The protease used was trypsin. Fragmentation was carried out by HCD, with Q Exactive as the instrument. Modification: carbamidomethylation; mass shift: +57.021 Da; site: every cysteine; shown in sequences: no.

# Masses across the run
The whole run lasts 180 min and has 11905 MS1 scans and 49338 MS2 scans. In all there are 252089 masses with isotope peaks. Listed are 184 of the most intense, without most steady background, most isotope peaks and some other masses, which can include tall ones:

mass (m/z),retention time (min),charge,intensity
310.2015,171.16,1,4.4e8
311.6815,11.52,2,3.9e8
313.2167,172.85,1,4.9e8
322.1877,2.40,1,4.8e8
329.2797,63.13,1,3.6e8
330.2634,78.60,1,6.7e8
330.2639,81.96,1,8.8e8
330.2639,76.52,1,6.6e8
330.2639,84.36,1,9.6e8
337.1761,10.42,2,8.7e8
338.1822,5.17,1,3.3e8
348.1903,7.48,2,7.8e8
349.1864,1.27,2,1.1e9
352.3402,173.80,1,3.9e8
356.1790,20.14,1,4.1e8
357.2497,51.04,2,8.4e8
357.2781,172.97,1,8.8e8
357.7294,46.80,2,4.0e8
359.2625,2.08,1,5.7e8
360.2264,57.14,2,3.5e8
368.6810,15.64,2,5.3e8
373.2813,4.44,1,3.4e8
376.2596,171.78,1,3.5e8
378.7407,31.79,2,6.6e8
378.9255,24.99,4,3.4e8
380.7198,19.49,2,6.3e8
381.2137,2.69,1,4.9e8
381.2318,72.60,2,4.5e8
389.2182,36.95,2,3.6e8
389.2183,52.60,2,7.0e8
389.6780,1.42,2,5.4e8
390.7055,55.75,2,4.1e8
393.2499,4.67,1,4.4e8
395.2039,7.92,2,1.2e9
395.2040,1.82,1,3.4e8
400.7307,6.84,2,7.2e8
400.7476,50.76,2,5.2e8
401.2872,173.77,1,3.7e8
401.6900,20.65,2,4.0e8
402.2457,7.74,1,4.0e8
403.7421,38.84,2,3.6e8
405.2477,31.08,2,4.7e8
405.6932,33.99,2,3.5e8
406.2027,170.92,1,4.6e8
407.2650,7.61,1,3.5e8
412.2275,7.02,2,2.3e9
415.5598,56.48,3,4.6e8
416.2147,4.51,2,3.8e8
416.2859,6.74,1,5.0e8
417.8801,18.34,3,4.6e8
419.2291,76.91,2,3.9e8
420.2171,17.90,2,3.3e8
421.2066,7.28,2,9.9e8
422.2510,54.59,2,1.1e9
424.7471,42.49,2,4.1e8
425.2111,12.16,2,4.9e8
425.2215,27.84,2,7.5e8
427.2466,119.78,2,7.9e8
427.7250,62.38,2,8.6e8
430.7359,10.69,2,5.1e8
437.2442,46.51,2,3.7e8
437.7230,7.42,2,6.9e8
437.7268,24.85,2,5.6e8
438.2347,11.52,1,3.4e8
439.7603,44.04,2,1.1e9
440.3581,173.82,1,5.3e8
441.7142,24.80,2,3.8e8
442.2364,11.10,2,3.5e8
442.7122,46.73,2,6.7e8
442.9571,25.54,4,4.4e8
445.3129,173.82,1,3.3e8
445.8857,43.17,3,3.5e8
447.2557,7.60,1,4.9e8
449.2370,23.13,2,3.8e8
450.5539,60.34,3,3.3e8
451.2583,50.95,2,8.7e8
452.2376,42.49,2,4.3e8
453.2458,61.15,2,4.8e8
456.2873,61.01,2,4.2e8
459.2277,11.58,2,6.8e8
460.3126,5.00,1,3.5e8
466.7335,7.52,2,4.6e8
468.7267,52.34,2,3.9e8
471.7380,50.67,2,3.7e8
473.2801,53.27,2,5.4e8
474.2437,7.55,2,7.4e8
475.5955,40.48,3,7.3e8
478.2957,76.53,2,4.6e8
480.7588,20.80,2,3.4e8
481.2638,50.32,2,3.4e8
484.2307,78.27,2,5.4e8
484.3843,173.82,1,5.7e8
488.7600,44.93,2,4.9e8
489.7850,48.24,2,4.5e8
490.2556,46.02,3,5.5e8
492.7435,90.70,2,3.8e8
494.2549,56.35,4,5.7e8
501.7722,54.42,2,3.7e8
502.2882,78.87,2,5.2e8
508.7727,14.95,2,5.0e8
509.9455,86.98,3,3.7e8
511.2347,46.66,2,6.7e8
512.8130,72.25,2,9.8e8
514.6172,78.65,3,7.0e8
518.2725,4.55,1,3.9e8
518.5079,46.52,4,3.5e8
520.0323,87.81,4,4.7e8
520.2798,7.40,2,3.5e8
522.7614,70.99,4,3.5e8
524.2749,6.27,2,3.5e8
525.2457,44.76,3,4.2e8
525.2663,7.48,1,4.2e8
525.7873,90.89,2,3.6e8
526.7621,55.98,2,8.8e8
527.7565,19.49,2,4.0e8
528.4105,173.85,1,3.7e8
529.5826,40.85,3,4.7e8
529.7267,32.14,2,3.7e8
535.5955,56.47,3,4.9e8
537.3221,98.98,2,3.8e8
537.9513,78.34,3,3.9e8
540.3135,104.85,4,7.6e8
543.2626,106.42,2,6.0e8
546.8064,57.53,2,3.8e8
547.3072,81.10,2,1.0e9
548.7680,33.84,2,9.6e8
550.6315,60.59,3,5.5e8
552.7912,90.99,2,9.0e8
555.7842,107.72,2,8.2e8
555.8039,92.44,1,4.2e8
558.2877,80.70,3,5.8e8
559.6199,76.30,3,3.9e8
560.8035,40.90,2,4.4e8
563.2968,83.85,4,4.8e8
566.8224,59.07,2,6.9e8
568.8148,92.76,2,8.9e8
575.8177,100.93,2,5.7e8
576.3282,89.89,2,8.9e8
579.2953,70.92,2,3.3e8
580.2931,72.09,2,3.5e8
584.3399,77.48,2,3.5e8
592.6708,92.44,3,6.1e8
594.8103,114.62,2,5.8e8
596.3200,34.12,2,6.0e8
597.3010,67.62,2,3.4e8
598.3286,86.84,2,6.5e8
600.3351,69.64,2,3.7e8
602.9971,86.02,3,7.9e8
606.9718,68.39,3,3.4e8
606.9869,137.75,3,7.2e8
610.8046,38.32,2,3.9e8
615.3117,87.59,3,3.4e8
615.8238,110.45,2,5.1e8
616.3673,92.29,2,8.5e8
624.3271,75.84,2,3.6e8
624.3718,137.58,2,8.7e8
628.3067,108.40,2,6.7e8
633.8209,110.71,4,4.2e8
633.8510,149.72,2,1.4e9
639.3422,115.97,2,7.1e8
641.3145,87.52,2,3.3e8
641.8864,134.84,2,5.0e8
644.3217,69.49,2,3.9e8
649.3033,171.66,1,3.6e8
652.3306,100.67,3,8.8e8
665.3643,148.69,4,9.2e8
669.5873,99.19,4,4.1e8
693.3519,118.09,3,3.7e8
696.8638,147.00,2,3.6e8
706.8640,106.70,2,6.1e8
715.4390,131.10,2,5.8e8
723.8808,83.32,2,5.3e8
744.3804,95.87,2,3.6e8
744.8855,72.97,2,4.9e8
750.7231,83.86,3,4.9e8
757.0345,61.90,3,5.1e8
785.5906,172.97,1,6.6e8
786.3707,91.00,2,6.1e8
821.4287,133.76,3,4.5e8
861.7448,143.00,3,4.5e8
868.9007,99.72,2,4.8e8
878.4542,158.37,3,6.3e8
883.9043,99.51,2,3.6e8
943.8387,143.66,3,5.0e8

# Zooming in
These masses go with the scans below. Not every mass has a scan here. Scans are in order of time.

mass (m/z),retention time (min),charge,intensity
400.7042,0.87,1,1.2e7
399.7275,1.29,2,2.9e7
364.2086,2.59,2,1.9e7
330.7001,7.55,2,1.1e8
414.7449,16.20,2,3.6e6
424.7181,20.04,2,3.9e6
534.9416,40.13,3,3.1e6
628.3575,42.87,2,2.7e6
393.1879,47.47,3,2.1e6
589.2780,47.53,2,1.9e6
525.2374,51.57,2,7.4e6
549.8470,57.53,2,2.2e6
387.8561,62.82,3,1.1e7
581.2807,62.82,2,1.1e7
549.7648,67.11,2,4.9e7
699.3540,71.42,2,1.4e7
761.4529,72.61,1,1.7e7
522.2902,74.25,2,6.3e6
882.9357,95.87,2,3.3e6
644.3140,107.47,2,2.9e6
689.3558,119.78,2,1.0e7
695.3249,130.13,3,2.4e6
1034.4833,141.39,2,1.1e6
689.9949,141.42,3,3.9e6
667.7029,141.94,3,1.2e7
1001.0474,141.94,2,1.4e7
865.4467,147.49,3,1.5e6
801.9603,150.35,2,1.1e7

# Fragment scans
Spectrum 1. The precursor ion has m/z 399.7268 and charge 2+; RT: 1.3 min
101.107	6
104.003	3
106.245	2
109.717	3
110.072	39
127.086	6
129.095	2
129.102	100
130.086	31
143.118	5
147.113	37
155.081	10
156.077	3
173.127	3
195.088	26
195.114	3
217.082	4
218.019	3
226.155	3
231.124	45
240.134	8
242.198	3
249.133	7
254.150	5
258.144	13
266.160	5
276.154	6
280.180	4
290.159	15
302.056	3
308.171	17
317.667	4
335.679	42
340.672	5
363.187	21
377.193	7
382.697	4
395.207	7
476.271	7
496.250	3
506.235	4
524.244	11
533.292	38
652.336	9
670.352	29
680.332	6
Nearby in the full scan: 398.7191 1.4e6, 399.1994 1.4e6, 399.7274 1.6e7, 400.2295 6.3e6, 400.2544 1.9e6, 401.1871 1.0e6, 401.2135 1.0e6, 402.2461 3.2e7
Top candidate: KHGLSEK
Confidence: 99%
Annotation:
* 101.11 = a1
* 110.07 = immonium H
* 129.10 = y1-H2O
* 130.09 = y1-NH3
* 147.11 = y1
* 195.09 = internal HG
* 217.08 = internal SE
* 249.13 = b2-NH3
* 258.14 = y2-H2O
* 266.16 = b2
* 276.15 = y2
* 308.17 = internal HGL
* 317.67 = b6-H2O^2+
* 335.68 = y6^2+
* 363.19 = y3
* 395.21 = internal HGLS
* 476.27 = y4
* 533.29 = y5
* 652.34 = b6
* 670.35 = y6

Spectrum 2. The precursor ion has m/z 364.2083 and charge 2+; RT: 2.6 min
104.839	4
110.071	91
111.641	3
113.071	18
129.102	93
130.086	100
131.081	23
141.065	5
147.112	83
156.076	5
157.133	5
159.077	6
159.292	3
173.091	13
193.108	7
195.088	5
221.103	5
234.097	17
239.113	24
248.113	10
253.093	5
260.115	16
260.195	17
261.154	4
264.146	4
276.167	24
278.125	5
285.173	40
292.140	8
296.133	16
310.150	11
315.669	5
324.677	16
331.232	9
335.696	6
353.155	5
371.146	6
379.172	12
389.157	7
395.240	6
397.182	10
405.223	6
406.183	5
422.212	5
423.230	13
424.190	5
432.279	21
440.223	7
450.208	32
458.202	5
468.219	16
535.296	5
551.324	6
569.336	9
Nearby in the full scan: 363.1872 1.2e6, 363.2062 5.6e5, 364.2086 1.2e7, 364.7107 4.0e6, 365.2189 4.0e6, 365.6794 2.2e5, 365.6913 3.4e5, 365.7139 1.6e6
Top candidate: GTHTAIK
Confidence: 99%
Annotation:
* 110.07 = immonium H
* 129.10 = y1-H2O
* 130.09 = y1-NH3
* 131.08 = a2
* 141.07 = b2-H2O
* 147.11 = y1
* 159.08 = b2
* 173.09 = internal TA
* 221.10 = internal TH-H2O
* 239.11 = internal TH
* 260.20 = y2
* 276.17 = y5-H2O^2+
* 278.13 = b3-H2O
* 285.17 = y5^2+
* 292.14 = internal HTA-H2O
* 296.13 = b3
* 310.15 = internal HTA
* 331.23 = y3
* 335.70 = y6^2+
* 379.17 = b4-H2O
* 397.18 = b4
* 423.23 = internal HTAI
* 432.28 = y4
* 440.22 = a5
* 450.21 = b5-H2O
* 468.22 = b5
* 551.32 = y5-H2O
* 569.34 = y5

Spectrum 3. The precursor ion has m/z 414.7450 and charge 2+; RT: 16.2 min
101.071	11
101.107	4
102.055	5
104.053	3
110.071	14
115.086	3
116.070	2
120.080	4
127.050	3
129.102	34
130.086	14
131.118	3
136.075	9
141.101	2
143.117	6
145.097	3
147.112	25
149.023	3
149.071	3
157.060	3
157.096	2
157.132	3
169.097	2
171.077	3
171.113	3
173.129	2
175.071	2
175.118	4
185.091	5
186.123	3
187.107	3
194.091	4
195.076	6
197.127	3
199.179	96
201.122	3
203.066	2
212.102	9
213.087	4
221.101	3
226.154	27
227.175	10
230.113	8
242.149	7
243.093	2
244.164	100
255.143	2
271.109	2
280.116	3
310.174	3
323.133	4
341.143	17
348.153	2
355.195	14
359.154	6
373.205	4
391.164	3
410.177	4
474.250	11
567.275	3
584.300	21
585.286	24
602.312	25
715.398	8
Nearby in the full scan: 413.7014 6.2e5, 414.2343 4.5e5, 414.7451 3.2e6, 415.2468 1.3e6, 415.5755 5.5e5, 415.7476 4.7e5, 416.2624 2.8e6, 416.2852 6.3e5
Top candidate: LIQTEPK
Confidence: 85%
Alternatives: LLQTEPK (prob. 10%)
The I/L forms fit the peaks equally well.
Annotation under the best match:
* 101.07 = immonium Q
* 101.11 = immonium K
* 102.06 = immonium E
* 129.10 = y1-H2O
* 130.09 = y1-NH3
* 147.11 = y1
* 199.18 = a2
* 212.10 = internal QT-H2O
* 226.15 = y2-H2O
* 227.18 = b2
* 230.11 = internal QT
* 242.15 = internal IQ
* 244.16 = y2
* 341.14 = internal QTE-H2O
* 355.20 = y3-H2O
* 359.15 = internal QTE
* 373.21 = y3
* 474.25 = y4
* 584.30 = y5-H2O
* 585.29 = y5-NH3
* 602.31 = y5
* 715.40 = y6

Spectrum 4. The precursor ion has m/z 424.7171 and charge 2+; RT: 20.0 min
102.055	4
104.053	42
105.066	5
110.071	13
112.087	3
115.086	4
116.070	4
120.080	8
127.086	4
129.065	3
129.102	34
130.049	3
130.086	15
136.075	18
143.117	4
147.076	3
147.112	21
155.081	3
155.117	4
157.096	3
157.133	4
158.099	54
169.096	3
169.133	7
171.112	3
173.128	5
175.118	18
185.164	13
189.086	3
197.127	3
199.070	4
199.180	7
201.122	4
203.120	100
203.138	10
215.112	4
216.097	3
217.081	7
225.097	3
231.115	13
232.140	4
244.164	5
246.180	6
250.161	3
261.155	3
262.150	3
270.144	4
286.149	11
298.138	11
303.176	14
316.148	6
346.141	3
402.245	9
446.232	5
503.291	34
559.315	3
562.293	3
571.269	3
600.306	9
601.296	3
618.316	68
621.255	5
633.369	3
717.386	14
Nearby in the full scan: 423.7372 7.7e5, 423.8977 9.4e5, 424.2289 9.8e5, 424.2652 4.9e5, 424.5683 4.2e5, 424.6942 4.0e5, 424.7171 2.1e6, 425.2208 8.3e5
Top candidate: MVDTVAGR
Confidence: 99%
Annotation:
* 104.05 = immonium M
* 112.09 = immonium R-NH3
* 129.07 = internal AG
* 143.12 = internal VA-CO
* 171.11 = internal VA
* 173.13 = internal TV-CO
* 175.12 = y1
* 189.09 = internal DT-CO
* 199.07 = internal DT-H2O
* 201.12 = internal TV
* 203.12 = a2
* 215.11 = y2-NH3
* 217.08 = internal DT
* 231.12 = b2
* 232.14 = y2
* 286.15 = y3-NH3
* 298.14 = internal VDT-H2O
* 303.18 = y3
* 316.15 = internal VDT
* 346.14 = b3
* 402.25 = y4
* 503.29 = y5
* 600.31 = y6-H2O
* 601.30 = y6-NH3
* 618.32 = y6
* 717.39 = y7

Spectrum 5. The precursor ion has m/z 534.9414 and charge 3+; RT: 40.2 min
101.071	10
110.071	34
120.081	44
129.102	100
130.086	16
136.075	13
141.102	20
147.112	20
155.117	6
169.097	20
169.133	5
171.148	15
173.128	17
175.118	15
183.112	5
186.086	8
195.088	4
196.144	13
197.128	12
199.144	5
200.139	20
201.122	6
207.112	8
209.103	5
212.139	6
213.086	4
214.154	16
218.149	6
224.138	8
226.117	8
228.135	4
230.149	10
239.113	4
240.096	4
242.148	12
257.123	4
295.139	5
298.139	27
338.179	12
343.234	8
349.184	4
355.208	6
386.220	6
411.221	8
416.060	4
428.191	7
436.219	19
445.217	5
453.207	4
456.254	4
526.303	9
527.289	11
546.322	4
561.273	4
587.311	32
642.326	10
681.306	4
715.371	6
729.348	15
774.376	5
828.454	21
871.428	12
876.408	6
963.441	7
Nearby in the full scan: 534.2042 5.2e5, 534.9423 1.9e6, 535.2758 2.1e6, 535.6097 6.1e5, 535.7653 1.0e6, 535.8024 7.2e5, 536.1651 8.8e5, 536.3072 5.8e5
Top candidate: TKPAELSFSDATHAK
Confidence: 99%
Annotation:
* 110.07 = immonium H
* 120.08 = immonium F
* 129.10 = y1-H2O
* 130.09 = y1-NH3
* 147.11 = y1
* 200.14 = y2-H2O
* 201.12 = y2-NH3
* 212.14 = b2-H2O
* 218.15 = y2
* 230.15 = b2
* 298.14 = internal PAE
* 338.18 = y3-NH3
* 355.21 = y3
* 411.22 = internal PAEL
* 456.25 = y4
* 642.33 = y6
* 729.35 = y7
* 876.41 = y8
* 963.44 = y9

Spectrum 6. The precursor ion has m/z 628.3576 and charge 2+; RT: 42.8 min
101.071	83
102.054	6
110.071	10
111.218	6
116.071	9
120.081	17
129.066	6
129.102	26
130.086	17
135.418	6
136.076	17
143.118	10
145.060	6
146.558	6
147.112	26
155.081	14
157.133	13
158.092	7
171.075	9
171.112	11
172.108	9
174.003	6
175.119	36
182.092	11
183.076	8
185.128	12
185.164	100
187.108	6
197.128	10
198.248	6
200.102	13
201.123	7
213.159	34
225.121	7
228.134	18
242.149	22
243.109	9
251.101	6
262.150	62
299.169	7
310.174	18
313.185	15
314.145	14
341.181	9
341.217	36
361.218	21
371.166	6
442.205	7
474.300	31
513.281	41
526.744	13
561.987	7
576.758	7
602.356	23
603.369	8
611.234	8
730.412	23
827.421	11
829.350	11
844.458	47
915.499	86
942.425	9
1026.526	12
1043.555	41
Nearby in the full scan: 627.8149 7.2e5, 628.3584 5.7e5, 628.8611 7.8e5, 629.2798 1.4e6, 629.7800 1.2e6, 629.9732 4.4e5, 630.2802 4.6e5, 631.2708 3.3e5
Top candidate: VLQANQQLVSR
Confidence: 99%
Annotation:
* 101.07 = immonium Q
* 158.09 = y1-NH3
* 172.11 = internal QA-CO
* 175.12 = y1
* 185.16 = a2
* 187.11 = internal VS
* 200.10 = internal QA
* 213.16 = b2
* 242.15 = internal LQ
* 243.11 = internal NQ
* 262.15 = y2
* 313.19 = internal LQA
* 314.15 = internal QAN
* 341.22 = b3
* 361.22 = y3
* 371.17 = internal NQQ
* 442.21 = internal QANQ
* 474.30 = y4
* 513.28 = y9-H2O^2+
* 602.36 = y5
* 730.41 = y6
* 827.42 = y7-NH3
* 844.46 = y7
* 915.50 = y8
* 1026.53 = y9-NH3
* 1043.56 = y9

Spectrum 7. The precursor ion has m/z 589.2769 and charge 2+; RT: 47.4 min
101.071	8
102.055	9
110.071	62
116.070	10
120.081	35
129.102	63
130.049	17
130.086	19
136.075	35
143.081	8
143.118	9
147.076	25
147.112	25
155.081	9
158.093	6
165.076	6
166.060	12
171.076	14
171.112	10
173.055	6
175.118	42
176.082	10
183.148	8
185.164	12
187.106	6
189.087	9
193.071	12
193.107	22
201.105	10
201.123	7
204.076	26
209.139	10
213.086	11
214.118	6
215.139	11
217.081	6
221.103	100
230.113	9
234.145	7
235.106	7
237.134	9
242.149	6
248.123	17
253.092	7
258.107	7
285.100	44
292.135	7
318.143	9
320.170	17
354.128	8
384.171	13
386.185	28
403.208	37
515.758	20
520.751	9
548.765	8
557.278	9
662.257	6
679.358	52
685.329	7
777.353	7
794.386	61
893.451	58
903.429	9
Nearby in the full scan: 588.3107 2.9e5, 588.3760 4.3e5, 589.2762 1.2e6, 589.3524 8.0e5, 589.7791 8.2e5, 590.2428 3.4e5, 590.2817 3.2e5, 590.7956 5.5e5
Top candidate: M[+15.9949]HVDYIPMR
Confidence: 99%
Annotation:
* 110.07 = immonium H
* 136.08 = immonium Y
* 158.09 = y1-NH3
* 175.12 = y1
* 209.14 = internal HV-CO
* 221.10 = b2-CH4SO
* 237.13 = internal HV
* 285.10 = b2
* 320.17 = b3-CH4SO
* 384.17 = b3
* 386.19 = y3-NH3
* 403.21 = y3
* 515.76 = y8^2+
* 557.28 = prec-CH4SO^2+
* 662.26 = b5
* 679.36 = y5
* 777.35 = y6-NH3
* 794.39 = y6
* 893.45 = y7

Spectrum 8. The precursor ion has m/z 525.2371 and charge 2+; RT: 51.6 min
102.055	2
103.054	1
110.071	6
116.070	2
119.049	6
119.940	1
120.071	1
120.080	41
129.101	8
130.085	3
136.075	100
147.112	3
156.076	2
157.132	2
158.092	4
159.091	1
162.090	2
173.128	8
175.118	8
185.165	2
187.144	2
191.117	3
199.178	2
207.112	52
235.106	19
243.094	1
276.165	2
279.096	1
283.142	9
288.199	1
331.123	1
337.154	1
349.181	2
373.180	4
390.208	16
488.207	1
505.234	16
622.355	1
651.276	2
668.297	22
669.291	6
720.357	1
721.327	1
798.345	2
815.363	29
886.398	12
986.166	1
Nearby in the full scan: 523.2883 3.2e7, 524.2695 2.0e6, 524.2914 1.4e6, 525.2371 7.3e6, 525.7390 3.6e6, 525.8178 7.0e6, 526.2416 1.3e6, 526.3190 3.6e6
Top candidate: YAFYDNTR
Confidence: 99%
Annotation:
* 120.08 = immonium F
* 136.08 = immonium Y
* 158.09 = y1-NH3
* 175.12 = y1
* 207.11 = a2
* 235.11 = b2
* 276.17 = y2
* 279.10 = internal YD
* 331.12 = internal DNT
* 373.18 = y3-NH3
* 390.21 = y3
* 488.21 = y4-NH3
* 505.23 = y4
* 651.28 = y5-NH3
* 668.30 = y5
* 798.35 = y6-NH3
* 815.36 = y6
* 886.40 = y7

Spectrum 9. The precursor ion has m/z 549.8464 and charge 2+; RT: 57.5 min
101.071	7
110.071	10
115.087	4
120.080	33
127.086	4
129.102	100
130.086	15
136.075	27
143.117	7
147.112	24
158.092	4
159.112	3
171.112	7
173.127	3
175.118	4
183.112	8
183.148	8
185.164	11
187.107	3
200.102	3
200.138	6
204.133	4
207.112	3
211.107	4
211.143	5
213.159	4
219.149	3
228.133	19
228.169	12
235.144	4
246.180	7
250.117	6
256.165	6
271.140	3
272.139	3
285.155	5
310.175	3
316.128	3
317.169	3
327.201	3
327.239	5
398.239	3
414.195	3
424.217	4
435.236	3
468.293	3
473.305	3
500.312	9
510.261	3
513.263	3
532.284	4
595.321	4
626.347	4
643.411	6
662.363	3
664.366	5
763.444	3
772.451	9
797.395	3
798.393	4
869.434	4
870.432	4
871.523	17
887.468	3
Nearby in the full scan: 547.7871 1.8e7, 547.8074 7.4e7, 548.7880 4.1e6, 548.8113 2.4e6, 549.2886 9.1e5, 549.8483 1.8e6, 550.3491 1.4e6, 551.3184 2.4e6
Top candidate: VKVEGINIVK
Confidence: 65%
Alternatives: VKVEGLNLVK (prob. 35%)
The I/L forms fit the peaks equally well.
Annotation under the best match:
* 129.10 = y1-H2O
* 130.09 = y1-NH3
* 147.11 = y1
* 211.14 = b2-NH3
* 228.17 = b2
* 246.18 = y2
* 285.16 = internal GIN
* 327.20 = internal NIV
* 327.24 = b3
* 398.24 = internal GINI
* 414.20 = internal EGIN
* 473.31 = y4
* 500.31 = y9^2+
* 643.41 = y6
* 772.45 = y7
* 871.52 = y8

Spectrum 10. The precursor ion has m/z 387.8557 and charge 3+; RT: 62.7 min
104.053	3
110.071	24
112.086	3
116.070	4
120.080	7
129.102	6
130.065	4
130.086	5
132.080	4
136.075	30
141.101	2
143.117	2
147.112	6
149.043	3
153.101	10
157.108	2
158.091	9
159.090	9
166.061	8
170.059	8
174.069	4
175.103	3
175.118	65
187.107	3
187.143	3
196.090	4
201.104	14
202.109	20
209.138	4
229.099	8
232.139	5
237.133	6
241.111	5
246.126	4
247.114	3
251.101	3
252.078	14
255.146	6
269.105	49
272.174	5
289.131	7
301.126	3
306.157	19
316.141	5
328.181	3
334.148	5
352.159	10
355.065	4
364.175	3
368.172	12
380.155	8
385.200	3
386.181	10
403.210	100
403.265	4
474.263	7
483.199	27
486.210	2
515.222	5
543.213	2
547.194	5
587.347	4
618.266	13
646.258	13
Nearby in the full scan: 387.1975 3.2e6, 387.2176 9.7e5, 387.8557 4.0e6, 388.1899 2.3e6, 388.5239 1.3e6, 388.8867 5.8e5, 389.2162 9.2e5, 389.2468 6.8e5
Compared with scan 7, the neutral mass is about 15.99 Da lighter. The peaks in common include that scan's y1 and y3. Shifted by that mass: scan 7's b2 to 269.11, b3 to 368.17, b5 to 646.26.
Top candidate: MHVDYIPMR
Confidence: 99%
Annotation:
* 104.05 = immonium M
* 110.07 = immonium H
* 112.09 = immonium R-NH3
* 136.08 = immonium Y
* 157.11 = y1-H2O
* 158.09 = y1-NH3
* 175.12 = y1
* 201.10 = internal PM-CO
* 202.11 = y3^2+
* 209.14 = internal HV-CO
* 229.10 = internal PM
* 237.13 = internal HV
* 241.11 = a2
* 269.11 = b2
* 289.13 = y2-NH3
* 306.16 = y2
* 352.16 = internal HVD
* 368.17 = b3
* 385.20 = y3-H2O
* 386.18 = y3-NH3
* 403.21 = y3
* 483.20 = b4
* 515.22 = internal HVDY
* 618.27 = a5
* 646.26 = b5

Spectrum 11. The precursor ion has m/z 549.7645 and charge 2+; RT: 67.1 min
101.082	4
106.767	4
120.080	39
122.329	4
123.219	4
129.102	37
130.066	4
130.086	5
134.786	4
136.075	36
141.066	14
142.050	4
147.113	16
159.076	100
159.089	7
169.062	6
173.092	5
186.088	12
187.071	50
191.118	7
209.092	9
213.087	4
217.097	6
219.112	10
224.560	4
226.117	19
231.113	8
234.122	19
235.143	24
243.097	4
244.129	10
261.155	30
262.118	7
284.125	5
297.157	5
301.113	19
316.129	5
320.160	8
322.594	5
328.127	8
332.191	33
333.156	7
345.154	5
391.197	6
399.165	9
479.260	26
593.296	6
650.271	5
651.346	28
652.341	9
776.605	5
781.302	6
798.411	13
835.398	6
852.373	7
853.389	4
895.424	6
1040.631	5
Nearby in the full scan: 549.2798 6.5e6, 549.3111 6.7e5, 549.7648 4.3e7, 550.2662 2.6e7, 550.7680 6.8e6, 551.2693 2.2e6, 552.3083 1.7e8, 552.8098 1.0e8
Top candidate: DANFTAFANK
Confidence: 99%
Annotation:
* 120.08 = immonium F
* 129.10 = y1-H2O
* 130.09 = y1-NH3
* 147.11 = y1
* 159.08 = a2
* 169.06 = b2-H2O
* 173.09 = internal TA
* 186.09 = internal AN
* 187.07 = b2
* 191.12 = internal AF-CO
* 219.11 = internal AF
* 234.12 = internal NF-CO
* 244.13 = y2-NH3
* 261.16 = y2
* 262.12 = internal NF
* 301.11 = b3
* 320.16 = internal FTA
* 332.19 = y3
* 333.16 = internal ANF
* 391.20 = y7-NH3^2+
* 479.26 = y4
* 651.35 = y6
* 798.41 = y7
* 895.42 = y8-NH3

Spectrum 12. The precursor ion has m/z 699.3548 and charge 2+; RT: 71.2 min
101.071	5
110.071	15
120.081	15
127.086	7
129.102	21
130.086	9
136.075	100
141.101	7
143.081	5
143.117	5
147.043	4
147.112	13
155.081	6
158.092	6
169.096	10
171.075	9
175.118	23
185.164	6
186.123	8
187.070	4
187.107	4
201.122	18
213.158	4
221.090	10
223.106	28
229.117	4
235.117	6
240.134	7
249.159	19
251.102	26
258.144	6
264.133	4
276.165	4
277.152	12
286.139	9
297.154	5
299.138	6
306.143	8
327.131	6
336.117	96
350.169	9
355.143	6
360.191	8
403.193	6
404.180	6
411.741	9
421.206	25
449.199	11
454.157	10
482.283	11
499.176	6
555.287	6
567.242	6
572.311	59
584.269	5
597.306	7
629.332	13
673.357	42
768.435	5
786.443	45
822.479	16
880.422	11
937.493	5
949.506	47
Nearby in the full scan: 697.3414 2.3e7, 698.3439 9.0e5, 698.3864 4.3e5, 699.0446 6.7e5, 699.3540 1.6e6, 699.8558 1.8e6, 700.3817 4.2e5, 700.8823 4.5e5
Top candidate: YGDIYLTPAQTR
Confidence: 99%
Annotation:
* 101.07 = immonium Q
* 136.08 = immonium Y
* 141.10 = internal PA-CO
* 158.09 = y1-NH3
* 169.10 = internal PA
* 175.12 = y1
* 201.12 = internal DI-CO
* 221.09 = b2
* 229.12 = internal DI
* 249.16 = internal IY-CO
* 276.17 = y2
* 277.15 = internal IY
* 286.14 = internal GDI
* 297.15 = internal PAQ
* 336.12 = b3
* 421.21 = a4
* 449.20 = b4
* 555.29 = y5-NH3
* 572.31 = y5
* 673.36 = y6
* 768.44 = y7-H2O
* 786.44 = y7
* 949.51 = y8

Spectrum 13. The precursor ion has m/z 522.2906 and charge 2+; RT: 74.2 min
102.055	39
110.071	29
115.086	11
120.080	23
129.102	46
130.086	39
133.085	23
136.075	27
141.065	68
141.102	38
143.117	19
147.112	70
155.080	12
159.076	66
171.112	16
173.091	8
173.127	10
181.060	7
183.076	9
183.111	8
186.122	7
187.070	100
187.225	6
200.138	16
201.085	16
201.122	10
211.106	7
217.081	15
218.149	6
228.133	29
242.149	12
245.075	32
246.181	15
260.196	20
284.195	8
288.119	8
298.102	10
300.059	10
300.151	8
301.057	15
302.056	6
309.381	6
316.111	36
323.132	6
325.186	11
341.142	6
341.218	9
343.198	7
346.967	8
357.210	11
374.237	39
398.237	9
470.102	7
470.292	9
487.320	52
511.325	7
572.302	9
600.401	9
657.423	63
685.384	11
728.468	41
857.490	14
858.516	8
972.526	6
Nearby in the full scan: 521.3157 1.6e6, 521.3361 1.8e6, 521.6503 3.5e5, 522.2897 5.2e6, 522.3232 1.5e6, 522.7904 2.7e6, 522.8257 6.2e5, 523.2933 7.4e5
Top candidate: ADEAGLLNLK
Confidence: 99%
Annotation:
* 102.06 = immonium E
* 129.10 = y1-H2O
* 130.09 = y1-NH3
* 143.12 = internal GL-CO
* 147.11 = y1
* 159.08 = a2
* 171.11 = internal GL
* 173.09 = internal EA-CO
* 183.08 = internal EA-H2O
* 187.07 = b2
* 200.14 = internal LN-CO
* 201.09 = internal EA
* 217.08 = internal DE-CO
* 228.13 = internal LN
* 242.15 = internal AGL
* 245.08 = internal DE
* 260.20 = y2
* 284.20 = internal GLL
* 288.12 = a3
* 298.10 = b3-H2O
* 316.11 = b3
* 341.22 = internal LLN
* 357.21 = y3-NH3
* 374.24 = y3
* 398.24 = internal GLLN
* 470.29 = y4-NH3
* 487.32 = y4
* 600.40 = y5
* 657.42 = y6
* 728.47 = y7
* 972.53 = y9

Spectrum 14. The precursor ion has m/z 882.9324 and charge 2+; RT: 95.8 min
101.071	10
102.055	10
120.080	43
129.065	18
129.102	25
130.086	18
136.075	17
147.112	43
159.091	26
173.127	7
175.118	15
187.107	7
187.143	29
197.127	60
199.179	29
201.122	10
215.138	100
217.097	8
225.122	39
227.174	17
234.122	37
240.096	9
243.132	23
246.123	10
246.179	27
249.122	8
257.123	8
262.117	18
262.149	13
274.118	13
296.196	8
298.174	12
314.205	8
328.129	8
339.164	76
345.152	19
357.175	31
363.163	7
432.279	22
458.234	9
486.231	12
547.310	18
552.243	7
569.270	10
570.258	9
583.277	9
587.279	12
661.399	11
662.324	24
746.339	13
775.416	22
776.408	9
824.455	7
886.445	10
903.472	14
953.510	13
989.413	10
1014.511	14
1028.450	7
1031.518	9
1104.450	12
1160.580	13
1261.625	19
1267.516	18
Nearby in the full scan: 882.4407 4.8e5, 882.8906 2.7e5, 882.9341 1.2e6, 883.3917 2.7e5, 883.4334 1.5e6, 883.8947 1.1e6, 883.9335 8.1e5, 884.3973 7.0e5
Top candidate: EINFTEQQLDDSVVK
Confidence: 99%
Annotation:
* 101.07 = immonium Q
* 102.06 = a1
* 120.08 = immonium F
* 129.10 = y1-H2O
* 130.09 = y1-NH3
* 147.11 = y1
* 187.11 = internal SV
* 215.14 = a2
* 225.12 = b2-H2O
* 234.12 = internal NF-CO
* 243.13 = b2
* 246.18 = y2
* 249.12 = internal FT
* 257.12 = internal QQ
* 262.12 = internal NF
* 339.16 = b3-H2O
* 345.15 = internal NFT-H2O
* 357.18 = b3
* 363.16 = internal NFT
* 432.28 = y4
* 486.23 = b4-H2O
* 547.31 = y5
* 587.28 = b5-H2O
* 775.42 = y7
* 886.45 = y8-NH3
* 903.47 = y8
* 1014.51 = y9-NH3
* 1160.58 = y10
* 1261.63 = y11

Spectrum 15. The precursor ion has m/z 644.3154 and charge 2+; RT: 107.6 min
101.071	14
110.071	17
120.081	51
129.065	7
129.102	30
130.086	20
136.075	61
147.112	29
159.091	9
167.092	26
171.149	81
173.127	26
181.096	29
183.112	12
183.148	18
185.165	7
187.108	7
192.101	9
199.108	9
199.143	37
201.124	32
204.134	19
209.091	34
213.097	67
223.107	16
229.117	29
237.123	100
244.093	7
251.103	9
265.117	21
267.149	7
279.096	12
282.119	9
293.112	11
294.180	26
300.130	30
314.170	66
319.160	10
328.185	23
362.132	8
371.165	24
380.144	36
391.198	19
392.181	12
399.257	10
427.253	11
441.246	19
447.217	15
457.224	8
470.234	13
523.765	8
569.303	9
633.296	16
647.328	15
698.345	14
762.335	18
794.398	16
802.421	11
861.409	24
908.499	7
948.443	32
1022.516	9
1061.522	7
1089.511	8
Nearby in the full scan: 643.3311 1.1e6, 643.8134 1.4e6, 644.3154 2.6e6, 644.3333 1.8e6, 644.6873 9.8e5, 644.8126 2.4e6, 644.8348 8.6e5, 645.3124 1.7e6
Top candidate: TYDLFSLGADGK as its M+1 isotope
Confidence: 99%
Annotation:
* 120.08 = immonium F
* 129.10 = y1-H2O
* 130.09 = y1-NH3
* 136.08 = immonium Y
* 147.11 = y1
* 187.11 = y2-NH3
* 204.13 = y2
* 237.12 = a2
* 244.09 = internal GAD
* 265.12 = b2
* 319.16 = y3
* 362.13 = b3-H2O
* 380.14 = b3
* 392.18 = internal YDL
* 447.22 = y5
* 647.33 = y7
* 794.40 = y8
* 1022.52 = y10

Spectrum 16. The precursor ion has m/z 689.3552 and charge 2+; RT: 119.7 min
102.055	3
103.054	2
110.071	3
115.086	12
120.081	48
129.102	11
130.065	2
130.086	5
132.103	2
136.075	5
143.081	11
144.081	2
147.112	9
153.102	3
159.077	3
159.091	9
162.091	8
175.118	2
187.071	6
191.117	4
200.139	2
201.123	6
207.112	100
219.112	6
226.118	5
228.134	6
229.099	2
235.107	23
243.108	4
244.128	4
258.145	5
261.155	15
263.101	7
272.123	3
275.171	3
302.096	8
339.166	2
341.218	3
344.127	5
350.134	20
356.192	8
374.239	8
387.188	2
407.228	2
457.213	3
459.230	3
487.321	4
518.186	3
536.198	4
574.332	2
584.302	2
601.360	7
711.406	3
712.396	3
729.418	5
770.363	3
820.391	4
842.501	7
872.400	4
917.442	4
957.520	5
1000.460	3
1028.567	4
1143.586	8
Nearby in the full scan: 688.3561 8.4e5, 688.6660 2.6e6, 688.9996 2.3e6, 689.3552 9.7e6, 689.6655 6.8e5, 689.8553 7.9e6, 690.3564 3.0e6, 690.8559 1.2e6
Top candidate: SFDADIQNLLNK
Confidence: 99%
Annotation:
* 120.08 = immonium F
* 129.10 = y1-H2O
* 130.09 = y1-NH3
* 147.11 = y1
* 159.08 = internal DA-CO
* 187.07 = internal DA
* 200.14 = internal NL-CO
* 207.11 = a2
* 228.13 = internal NL
* 235.11 = b2
* 243.11 = internal QN
* 244.13 = y2-NH3
* 261.16 = y2
* 263.10 = internal FD
* 302.10 = internal DAD
* 341.22 = internal NLL
* 350.13 = b3
* 356.19 = internal IQN
* 374.24 = y3
* 487.32 = y4
* 518.19 = b5-H2O
* 536.20 = b5
* 601.36 = y5
* 712.40 = y6-NH3
* 729.42 = y6
* 842.50 = y7
* 957.52 = y8
* 1028.57 = y9
* 1143.59 = y10

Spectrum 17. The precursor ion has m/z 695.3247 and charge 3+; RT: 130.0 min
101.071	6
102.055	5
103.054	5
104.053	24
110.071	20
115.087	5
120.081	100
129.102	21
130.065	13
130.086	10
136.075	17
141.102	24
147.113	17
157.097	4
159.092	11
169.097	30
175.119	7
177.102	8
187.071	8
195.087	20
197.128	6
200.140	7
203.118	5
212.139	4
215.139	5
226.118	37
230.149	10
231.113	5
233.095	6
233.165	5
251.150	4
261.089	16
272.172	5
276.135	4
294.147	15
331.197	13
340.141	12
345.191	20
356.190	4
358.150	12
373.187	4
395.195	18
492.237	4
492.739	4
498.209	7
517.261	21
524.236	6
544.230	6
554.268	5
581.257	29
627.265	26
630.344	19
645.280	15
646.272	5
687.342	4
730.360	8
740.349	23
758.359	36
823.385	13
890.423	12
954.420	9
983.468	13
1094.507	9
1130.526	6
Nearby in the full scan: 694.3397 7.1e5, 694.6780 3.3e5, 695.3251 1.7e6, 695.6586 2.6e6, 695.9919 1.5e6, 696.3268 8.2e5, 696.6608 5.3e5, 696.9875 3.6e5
Top candidate: HGYWTLPAGFMELGETM[+15.9949]K
Confidence: 99%
Annotation:
* 102.06 = immonium E
* 104.05 = immonium M
* 110.07 = immonium H
* 120.08 = immonium F
* 129.10 = y1-H2O
* 130.09 = y1-NH3
* 136.08 = immonium Y
* 141.10 = internal PA-CO
* 147.11 = y1
* 159.09 = immonium W
* 169.10 = internal PA
* 187.07 = internal GE
* 195.09 = b2
* 197.13 = internal TL-H2O
* 215.14 = internal TL
* 226.12 = internal PAG
* 230.15 = y2-CH4SO
* 233.10 = internal ME-CO
* 261.09 = internal ME
* 276.14 = y2-H2O
* 294.15 = y2
* 331.20 = y3-CH4SO
* 340.14 = b3-H2O
* 358.15 = b3
* 373.19 = internal PAGF
* 395.20 = y3
* 492.24 = b9^2+
* 492.74 = b9^2+ 13C
* 517.26 = y5-CH4SO
* 524.24 = y4
* 544.23 = b4
* 581.26 = y5
* 627.27 = b5-H2O
* 630.34 = y6-CH4SO
* 645.28 = b5
* 730.36 = a6
* 740.35 = b6-H2O
* 758.36 = b6
* 823.39 = y7
* 890.42 = y8-CH4SO
* 954.42 = y8
* 983.47 = b9

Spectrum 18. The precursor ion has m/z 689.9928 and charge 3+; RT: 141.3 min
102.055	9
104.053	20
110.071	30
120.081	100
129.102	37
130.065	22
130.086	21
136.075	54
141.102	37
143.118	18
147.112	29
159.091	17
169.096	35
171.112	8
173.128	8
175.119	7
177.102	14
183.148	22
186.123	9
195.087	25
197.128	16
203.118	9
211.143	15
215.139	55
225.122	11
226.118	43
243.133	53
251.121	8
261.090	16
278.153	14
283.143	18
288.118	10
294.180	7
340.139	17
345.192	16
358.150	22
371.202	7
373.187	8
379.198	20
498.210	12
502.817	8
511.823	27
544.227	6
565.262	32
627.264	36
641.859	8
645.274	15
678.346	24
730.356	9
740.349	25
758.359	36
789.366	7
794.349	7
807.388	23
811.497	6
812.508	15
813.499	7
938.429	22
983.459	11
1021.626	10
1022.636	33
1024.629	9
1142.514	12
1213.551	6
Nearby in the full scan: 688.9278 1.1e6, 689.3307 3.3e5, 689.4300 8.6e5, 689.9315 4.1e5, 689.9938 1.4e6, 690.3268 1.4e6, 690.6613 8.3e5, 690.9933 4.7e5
Against scan 17, this peptide measures about 16.00 Da lighter. Shared peaks include scan 17's b2, b3, b4, b5, b6, b9 and y1. Moved by the same mass: scan 17's y2 to 278.15, y3 to 379.20, y5 to 565.26, y7 to 807.39, y8 to 938.43.
Top candidate: HGYWTLPAGFMELGETMK
Confidence: 99%
Annotation:
* 102.06 = immonium E
* 104.05 = immonium M
* 110.07 = immonium H
* 120.08 = immonium F
* 129.10 = y1-H2O
* 130.09 = y1-NH3
* 136.08 = immonium Y
* 141.10 = internal PA-CO
* 143.12 = internal LG-CO
* 147.11 = y1
* 159.09 = immonium W
* 169.10 = internal PA
* 171.11 = internal LG
* 183.15 = internal LP-CO
* 195.09 = b2
* 197.13 = internal TL-H2O
* 211.14 = internal LP
* 215.14 = internal TL
* 225.12 = internal EL-H2O
* 226.12 = internal PAG
* 243.13 = internal EL
* 261.09 = internal ME
* 278.15 = y2
* 288.12 = internal GET
* 340.14 = b3-H2O
* 358.15 = b3
* 373.19 = internal PAGF
* 379.20 = y3
* 544.23 = b4
* 565.26 = y5
* 627.26 = b5-H2O
* 645.27 = b5
* 678.35 = y6
* 740.35 = b6-H2O
* 758.36 = b6
* 807.39 = y7
* 938.43 = y8
* 983.46 = b9
* 1142.51 = y10
* 1213.55 = y11

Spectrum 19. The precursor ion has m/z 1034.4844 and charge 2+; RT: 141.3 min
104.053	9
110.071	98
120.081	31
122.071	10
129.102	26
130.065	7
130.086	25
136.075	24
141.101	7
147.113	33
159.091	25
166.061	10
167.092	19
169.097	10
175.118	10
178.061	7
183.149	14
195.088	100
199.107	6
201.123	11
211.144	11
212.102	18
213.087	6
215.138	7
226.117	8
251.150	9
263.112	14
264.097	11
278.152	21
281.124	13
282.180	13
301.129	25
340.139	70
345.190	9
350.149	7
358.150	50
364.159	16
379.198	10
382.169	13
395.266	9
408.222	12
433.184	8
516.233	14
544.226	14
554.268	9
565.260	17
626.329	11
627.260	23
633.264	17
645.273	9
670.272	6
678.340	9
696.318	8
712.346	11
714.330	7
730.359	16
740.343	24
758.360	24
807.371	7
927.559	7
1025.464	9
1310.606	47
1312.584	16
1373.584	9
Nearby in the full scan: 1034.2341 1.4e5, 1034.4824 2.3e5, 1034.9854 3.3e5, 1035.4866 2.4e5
The same neutral mass as scan 18, at another charge and at about the same time. Shared peaks include that scan's b4, b5, b6, y1, y2, y3, y5 and y6.
Top candidate: HGYWTLPAGFMELGETMK
Confidence: 99%
Annotation:
* 104.05 = immonium M
* 110.07 = immonium H
* 120.08 = immonium F
* 129.10 = y1-H2O
* 130.09 = y1-NH3
* 136.08 = immonium Y
* 141.10 = internal PA-CO
* 147.11 = y1
* 159.09 = immonium W
* 167.09 = a2
* 169.10 = internal PA
* 183.15 = internal LP-CO
* 195.09 = b2
* 211.14 = internal LP
* 215.14 = internal TL
* 226.12 = internal PAG
* 278.15 = y2
* 282.18 = internal LPA
* 340.14 = b3-H2O
* 350.15 = internal YW
* 358.15 = b3
* 379.20 = y3
* 516.23 = a4
* 544.23 = b4
* 565.26 = y5
* 627.26 = b5-H2O
* 633.26 = internal PAGFME
* 645.27 = b5
* 678.34 = y6
* 712.35 = y13^2+
* 730.36 = a6
* 740.34 = b6-H2O
* 758.36 = b6
* 1025.46 = prec-H2O^2+
* 1310.61 = y12

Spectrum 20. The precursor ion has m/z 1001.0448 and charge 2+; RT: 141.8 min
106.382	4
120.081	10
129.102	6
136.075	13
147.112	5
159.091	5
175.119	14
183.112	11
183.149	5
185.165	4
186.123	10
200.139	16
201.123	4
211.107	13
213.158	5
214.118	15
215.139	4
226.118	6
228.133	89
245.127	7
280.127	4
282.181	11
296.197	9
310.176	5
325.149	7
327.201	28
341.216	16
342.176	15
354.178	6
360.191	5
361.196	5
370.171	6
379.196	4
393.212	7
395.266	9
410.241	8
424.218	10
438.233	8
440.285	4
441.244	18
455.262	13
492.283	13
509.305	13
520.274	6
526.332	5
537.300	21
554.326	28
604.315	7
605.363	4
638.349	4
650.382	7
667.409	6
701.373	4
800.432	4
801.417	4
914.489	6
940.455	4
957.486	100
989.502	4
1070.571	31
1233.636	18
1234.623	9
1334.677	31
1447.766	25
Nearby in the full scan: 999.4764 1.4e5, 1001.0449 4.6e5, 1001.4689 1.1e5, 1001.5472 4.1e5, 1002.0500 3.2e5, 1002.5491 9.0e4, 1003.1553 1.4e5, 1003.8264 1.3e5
Top candidate: LNLNVITYLPQQTAAWR
Confidence: 99%
Annotation:
* 136.08 = immonium Y
* 159.09 = immonium W
* 175.12 = y1
* 185.17 = internal VI-CO
* 186.12 = internal NV-CO
* 200.14 = a2
* 211.11 = b2-NH3
* 213.16 = internal VI
* 214.12 = internal NV
* 215.14 = internal IT
* 226.12 = internal PQ
* 228.13 = b2
* 327.20 = internal LNV
* 341.22 = b3
* 342.18 = internal NLN
* 354.18 = internal PQQ
* 361.20 = y2
* 438.23 = b4-NH3
* 440.29 = internal LNVI
* 441.24 = internal NLNV
* 455.26 = b4
* 526.33 = a5
* 537.30 = b5-NH3
* 554.33 = b5
* 604.32 = y5
* 650.38 = b6-NH3
* 667.41 = b6
* 914.49 = b8-NH3
* 940.46 = y8-NH3
* 957.49 = y8
* 1070.57 = y9
* 1233.64 = y10
* 1334.68 = y11
* 1447.77 = y12

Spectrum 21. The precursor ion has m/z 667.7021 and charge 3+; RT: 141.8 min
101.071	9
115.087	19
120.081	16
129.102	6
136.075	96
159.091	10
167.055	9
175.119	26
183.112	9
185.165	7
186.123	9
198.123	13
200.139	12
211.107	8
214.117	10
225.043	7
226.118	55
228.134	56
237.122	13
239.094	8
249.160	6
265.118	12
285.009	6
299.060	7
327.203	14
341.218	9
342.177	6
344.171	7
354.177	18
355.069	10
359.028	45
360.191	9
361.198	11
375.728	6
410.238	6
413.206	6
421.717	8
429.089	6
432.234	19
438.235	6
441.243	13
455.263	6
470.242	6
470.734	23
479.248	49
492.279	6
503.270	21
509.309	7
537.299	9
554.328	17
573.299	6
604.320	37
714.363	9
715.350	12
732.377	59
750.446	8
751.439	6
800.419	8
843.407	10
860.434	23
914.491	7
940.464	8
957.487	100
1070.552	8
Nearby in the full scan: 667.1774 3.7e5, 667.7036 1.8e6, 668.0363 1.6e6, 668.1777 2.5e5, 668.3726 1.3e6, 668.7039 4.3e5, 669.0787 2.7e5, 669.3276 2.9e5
Same neutral mass as scan 20, at another charge and at about the same time. Shared peaks include scan 20's b2, b3, b4, b5, y1, y2, y5 and y8.
Top candidate: LNLNVITYLPQQTAAWR
Confidence: 99%
Annotation:
* 101.07 = immonium Q
* 136.08 = immonium Y
* 159.09 = immonium W
* 175.12 = y1
* 186.12 = internal NV-CO
* 198.12 = internal PQ-CO
* 200.14 = a2
* 211.11 = b2-NH3
* 214.12 = internal NV
* 226.12 = internal PQ
* 228.13 = b2
* 237.12 = internal TY-CO
* 265.12 = internal TY
* 327.20 = internal LNV
* 341.22 = b3
* 342.18 = internal NLN
* 344.17 = y2-NH3
* 354.18 = internal PQQ
* 361.20 = y2
* 421.72 = y7-H2O^2+
* 432.23 = y3
* 438.24 = b4-NH3
* 441.24 = internal NLNV
* 455.26 = b4
* 470.24 = y8-H2O^2+
* 470.73 = y8-NH3^2+
* 479.25 = y8^2+
* 503.27 = y4
* 537.30 = b5-NH3
* 554.33 = b5
* 604.32 = y5
* 714.36 = y6-H2O
* 715.35 = y6-NH3
* 732.38 = y6
* 750.45 = b7-H2O
* 751.44 = b7-NH3
* 843.41 = y7-NH3
* 860.43 = y7
* 914.49 = b8-NH3
* 940.46 = y8-NH3
* 957.49 = y8

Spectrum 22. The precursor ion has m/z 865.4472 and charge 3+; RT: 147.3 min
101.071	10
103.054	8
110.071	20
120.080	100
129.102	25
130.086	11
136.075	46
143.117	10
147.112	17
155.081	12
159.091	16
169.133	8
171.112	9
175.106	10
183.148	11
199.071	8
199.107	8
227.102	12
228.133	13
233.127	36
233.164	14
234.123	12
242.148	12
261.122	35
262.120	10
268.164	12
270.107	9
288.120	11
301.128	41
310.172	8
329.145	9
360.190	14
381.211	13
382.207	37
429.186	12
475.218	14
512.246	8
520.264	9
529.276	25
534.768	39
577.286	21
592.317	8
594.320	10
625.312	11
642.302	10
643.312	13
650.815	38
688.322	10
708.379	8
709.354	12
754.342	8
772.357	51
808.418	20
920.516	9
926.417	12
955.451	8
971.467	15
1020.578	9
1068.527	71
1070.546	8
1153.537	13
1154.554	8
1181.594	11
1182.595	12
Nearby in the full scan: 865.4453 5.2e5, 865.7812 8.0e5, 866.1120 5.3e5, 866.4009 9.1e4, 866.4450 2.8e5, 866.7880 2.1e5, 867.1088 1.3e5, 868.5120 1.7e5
Top candidate: YHQTLEPGLNFIIPYVDNVAYK
Confidence: 99%
Annotation:
* 101.07 = immonium Q
* 110.07 = immonium H
* 120.08 = immonium F
* 129.10 = y1-H2O
* 130.09 = y1-NH3
* 136.08 = immonium Y
* 143.12 = internal GL-CO
* 147.11 = y1
* 155.08 = internal PG
* 171.11 = internal GL
* 199.11 = internal EP-CO
* 227.10 = internal EP
* 228.13 = internal LN
* 233.13 = internal PY-CO
* 261.12 = internal PY
* 268.16 = internal PGL
* 301.13 = b2
* 310.17 = y2
* 329.15 = internal VDN
* 360.19 = internal PYV
* 381.21 = y3
* 382.21 = internal PGLN
* 429.19 = b3
* 475.22 = internal PYVD
* 520.26 = b9^2+
* 529.28 = internal PGLNF
* 534.77 = y9^2+
* 577.29 = b10^2+
* 594.32 = y5
* 625.31 = b5-H2O
* 642.30 = b11-NH3^2+
* 643.31 = b5
* 650.82 = b11^2+
* 688.32 = internal PYVDNV
* 709.35 = y6
* 754.34 = b6-H2O
* 772.36 = b6
* 808.42 = y7
* 971.47 = y8
* 1068.53 = y9

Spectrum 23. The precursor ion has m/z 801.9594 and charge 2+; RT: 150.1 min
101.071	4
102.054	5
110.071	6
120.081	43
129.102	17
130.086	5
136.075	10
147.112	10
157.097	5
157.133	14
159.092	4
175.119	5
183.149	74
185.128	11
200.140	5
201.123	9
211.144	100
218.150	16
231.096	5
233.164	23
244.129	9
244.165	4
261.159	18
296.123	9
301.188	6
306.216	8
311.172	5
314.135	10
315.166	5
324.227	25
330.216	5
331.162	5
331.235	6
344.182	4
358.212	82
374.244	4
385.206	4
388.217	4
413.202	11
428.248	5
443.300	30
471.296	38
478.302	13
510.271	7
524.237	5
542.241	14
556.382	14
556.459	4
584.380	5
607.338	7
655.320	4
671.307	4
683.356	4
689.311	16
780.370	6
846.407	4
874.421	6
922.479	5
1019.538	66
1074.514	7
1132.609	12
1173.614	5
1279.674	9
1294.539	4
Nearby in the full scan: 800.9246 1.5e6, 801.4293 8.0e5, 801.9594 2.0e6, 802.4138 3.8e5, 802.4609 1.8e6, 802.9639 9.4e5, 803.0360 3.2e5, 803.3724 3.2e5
Top candidate: LPIFLPSEVEFIAK
Confidence: 99%
Annotation:
* 102.05 = immonium E
* 120.08 = immonium F
* 129.10 = y1-H2O
* 130.09 = y1-NH3
* 147.11 = y1
* 157.13 = internal IA-CO
* 183.15 = a2
* 185.13 = internal IA
* 200.14 = y2-H2O
* 201.12 = y2-NH3
* 211.14 = b2
* 218.15 = y2
* 233.16 = internal IF-CO
* 261.16 = internal IF
* 296.12 = internal PSE-H2O
* 306.22 = b3-H2O
* 314.14 = internal PSE
* 324.23 = b3
* 331.24 = y3
* 358.21 = internal PIF
* 374.24 = internal IFL
* 413.20 = internal PSEV
* 443.30 = a4
* 471.30 = b4
* 478.30 = y4
* 510.27 = y9^2+
* 542.24 = internal PSEVE
* 556.38 = a5
* 584.38 = b5
* 607.34 = y5
* 689.31 = internal PSEVEF
* 922.48 = y8
* 1019.54 = y9
* 1132.61 = y10

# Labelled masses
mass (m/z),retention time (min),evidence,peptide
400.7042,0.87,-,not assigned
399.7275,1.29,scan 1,KHGLSEK
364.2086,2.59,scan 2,GTHTAIK
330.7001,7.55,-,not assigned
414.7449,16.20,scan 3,LIQTEPK
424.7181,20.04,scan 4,MVDTVAGR
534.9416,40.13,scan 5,TKPAELSFSDATHAK
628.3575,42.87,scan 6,VLQANQQLVSR
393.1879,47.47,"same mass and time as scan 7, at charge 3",M[+15.9949]HVDYIPMR
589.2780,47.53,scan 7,M[+15.9949]HVDYIPMR
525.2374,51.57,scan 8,YAFYDNTR
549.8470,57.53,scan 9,VKVEGINIVK (I or L uncertain)
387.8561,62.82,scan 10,MHVDYIPMR
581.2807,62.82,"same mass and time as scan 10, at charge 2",MHVDYIPMR
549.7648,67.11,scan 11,DANFTAFANK
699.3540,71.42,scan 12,YGDIYLTPAQTR
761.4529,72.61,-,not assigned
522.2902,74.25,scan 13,ADEAGLLNLK
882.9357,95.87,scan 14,EINFTEQQLDDSVVK
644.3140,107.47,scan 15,TYDLFSLGADGK as its M+1 isotope
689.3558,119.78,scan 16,SFDADIQNLLNK
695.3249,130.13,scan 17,HGYWTLPAGFMELGETM[+15.9949]K
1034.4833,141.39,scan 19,HGYWTLPAGFMELGETMK
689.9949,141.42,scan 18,HGYWTLPAGFMELGETMK
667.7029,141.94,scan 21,LNLNVITYLPQQTAAWR
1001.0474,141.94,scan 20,LNLNVITYLPQQTAAWR
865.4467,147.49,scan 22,YHQTLEPGLNFIIPYVDNVAYK
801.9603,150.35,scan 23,LPIFLPSEVEFIAK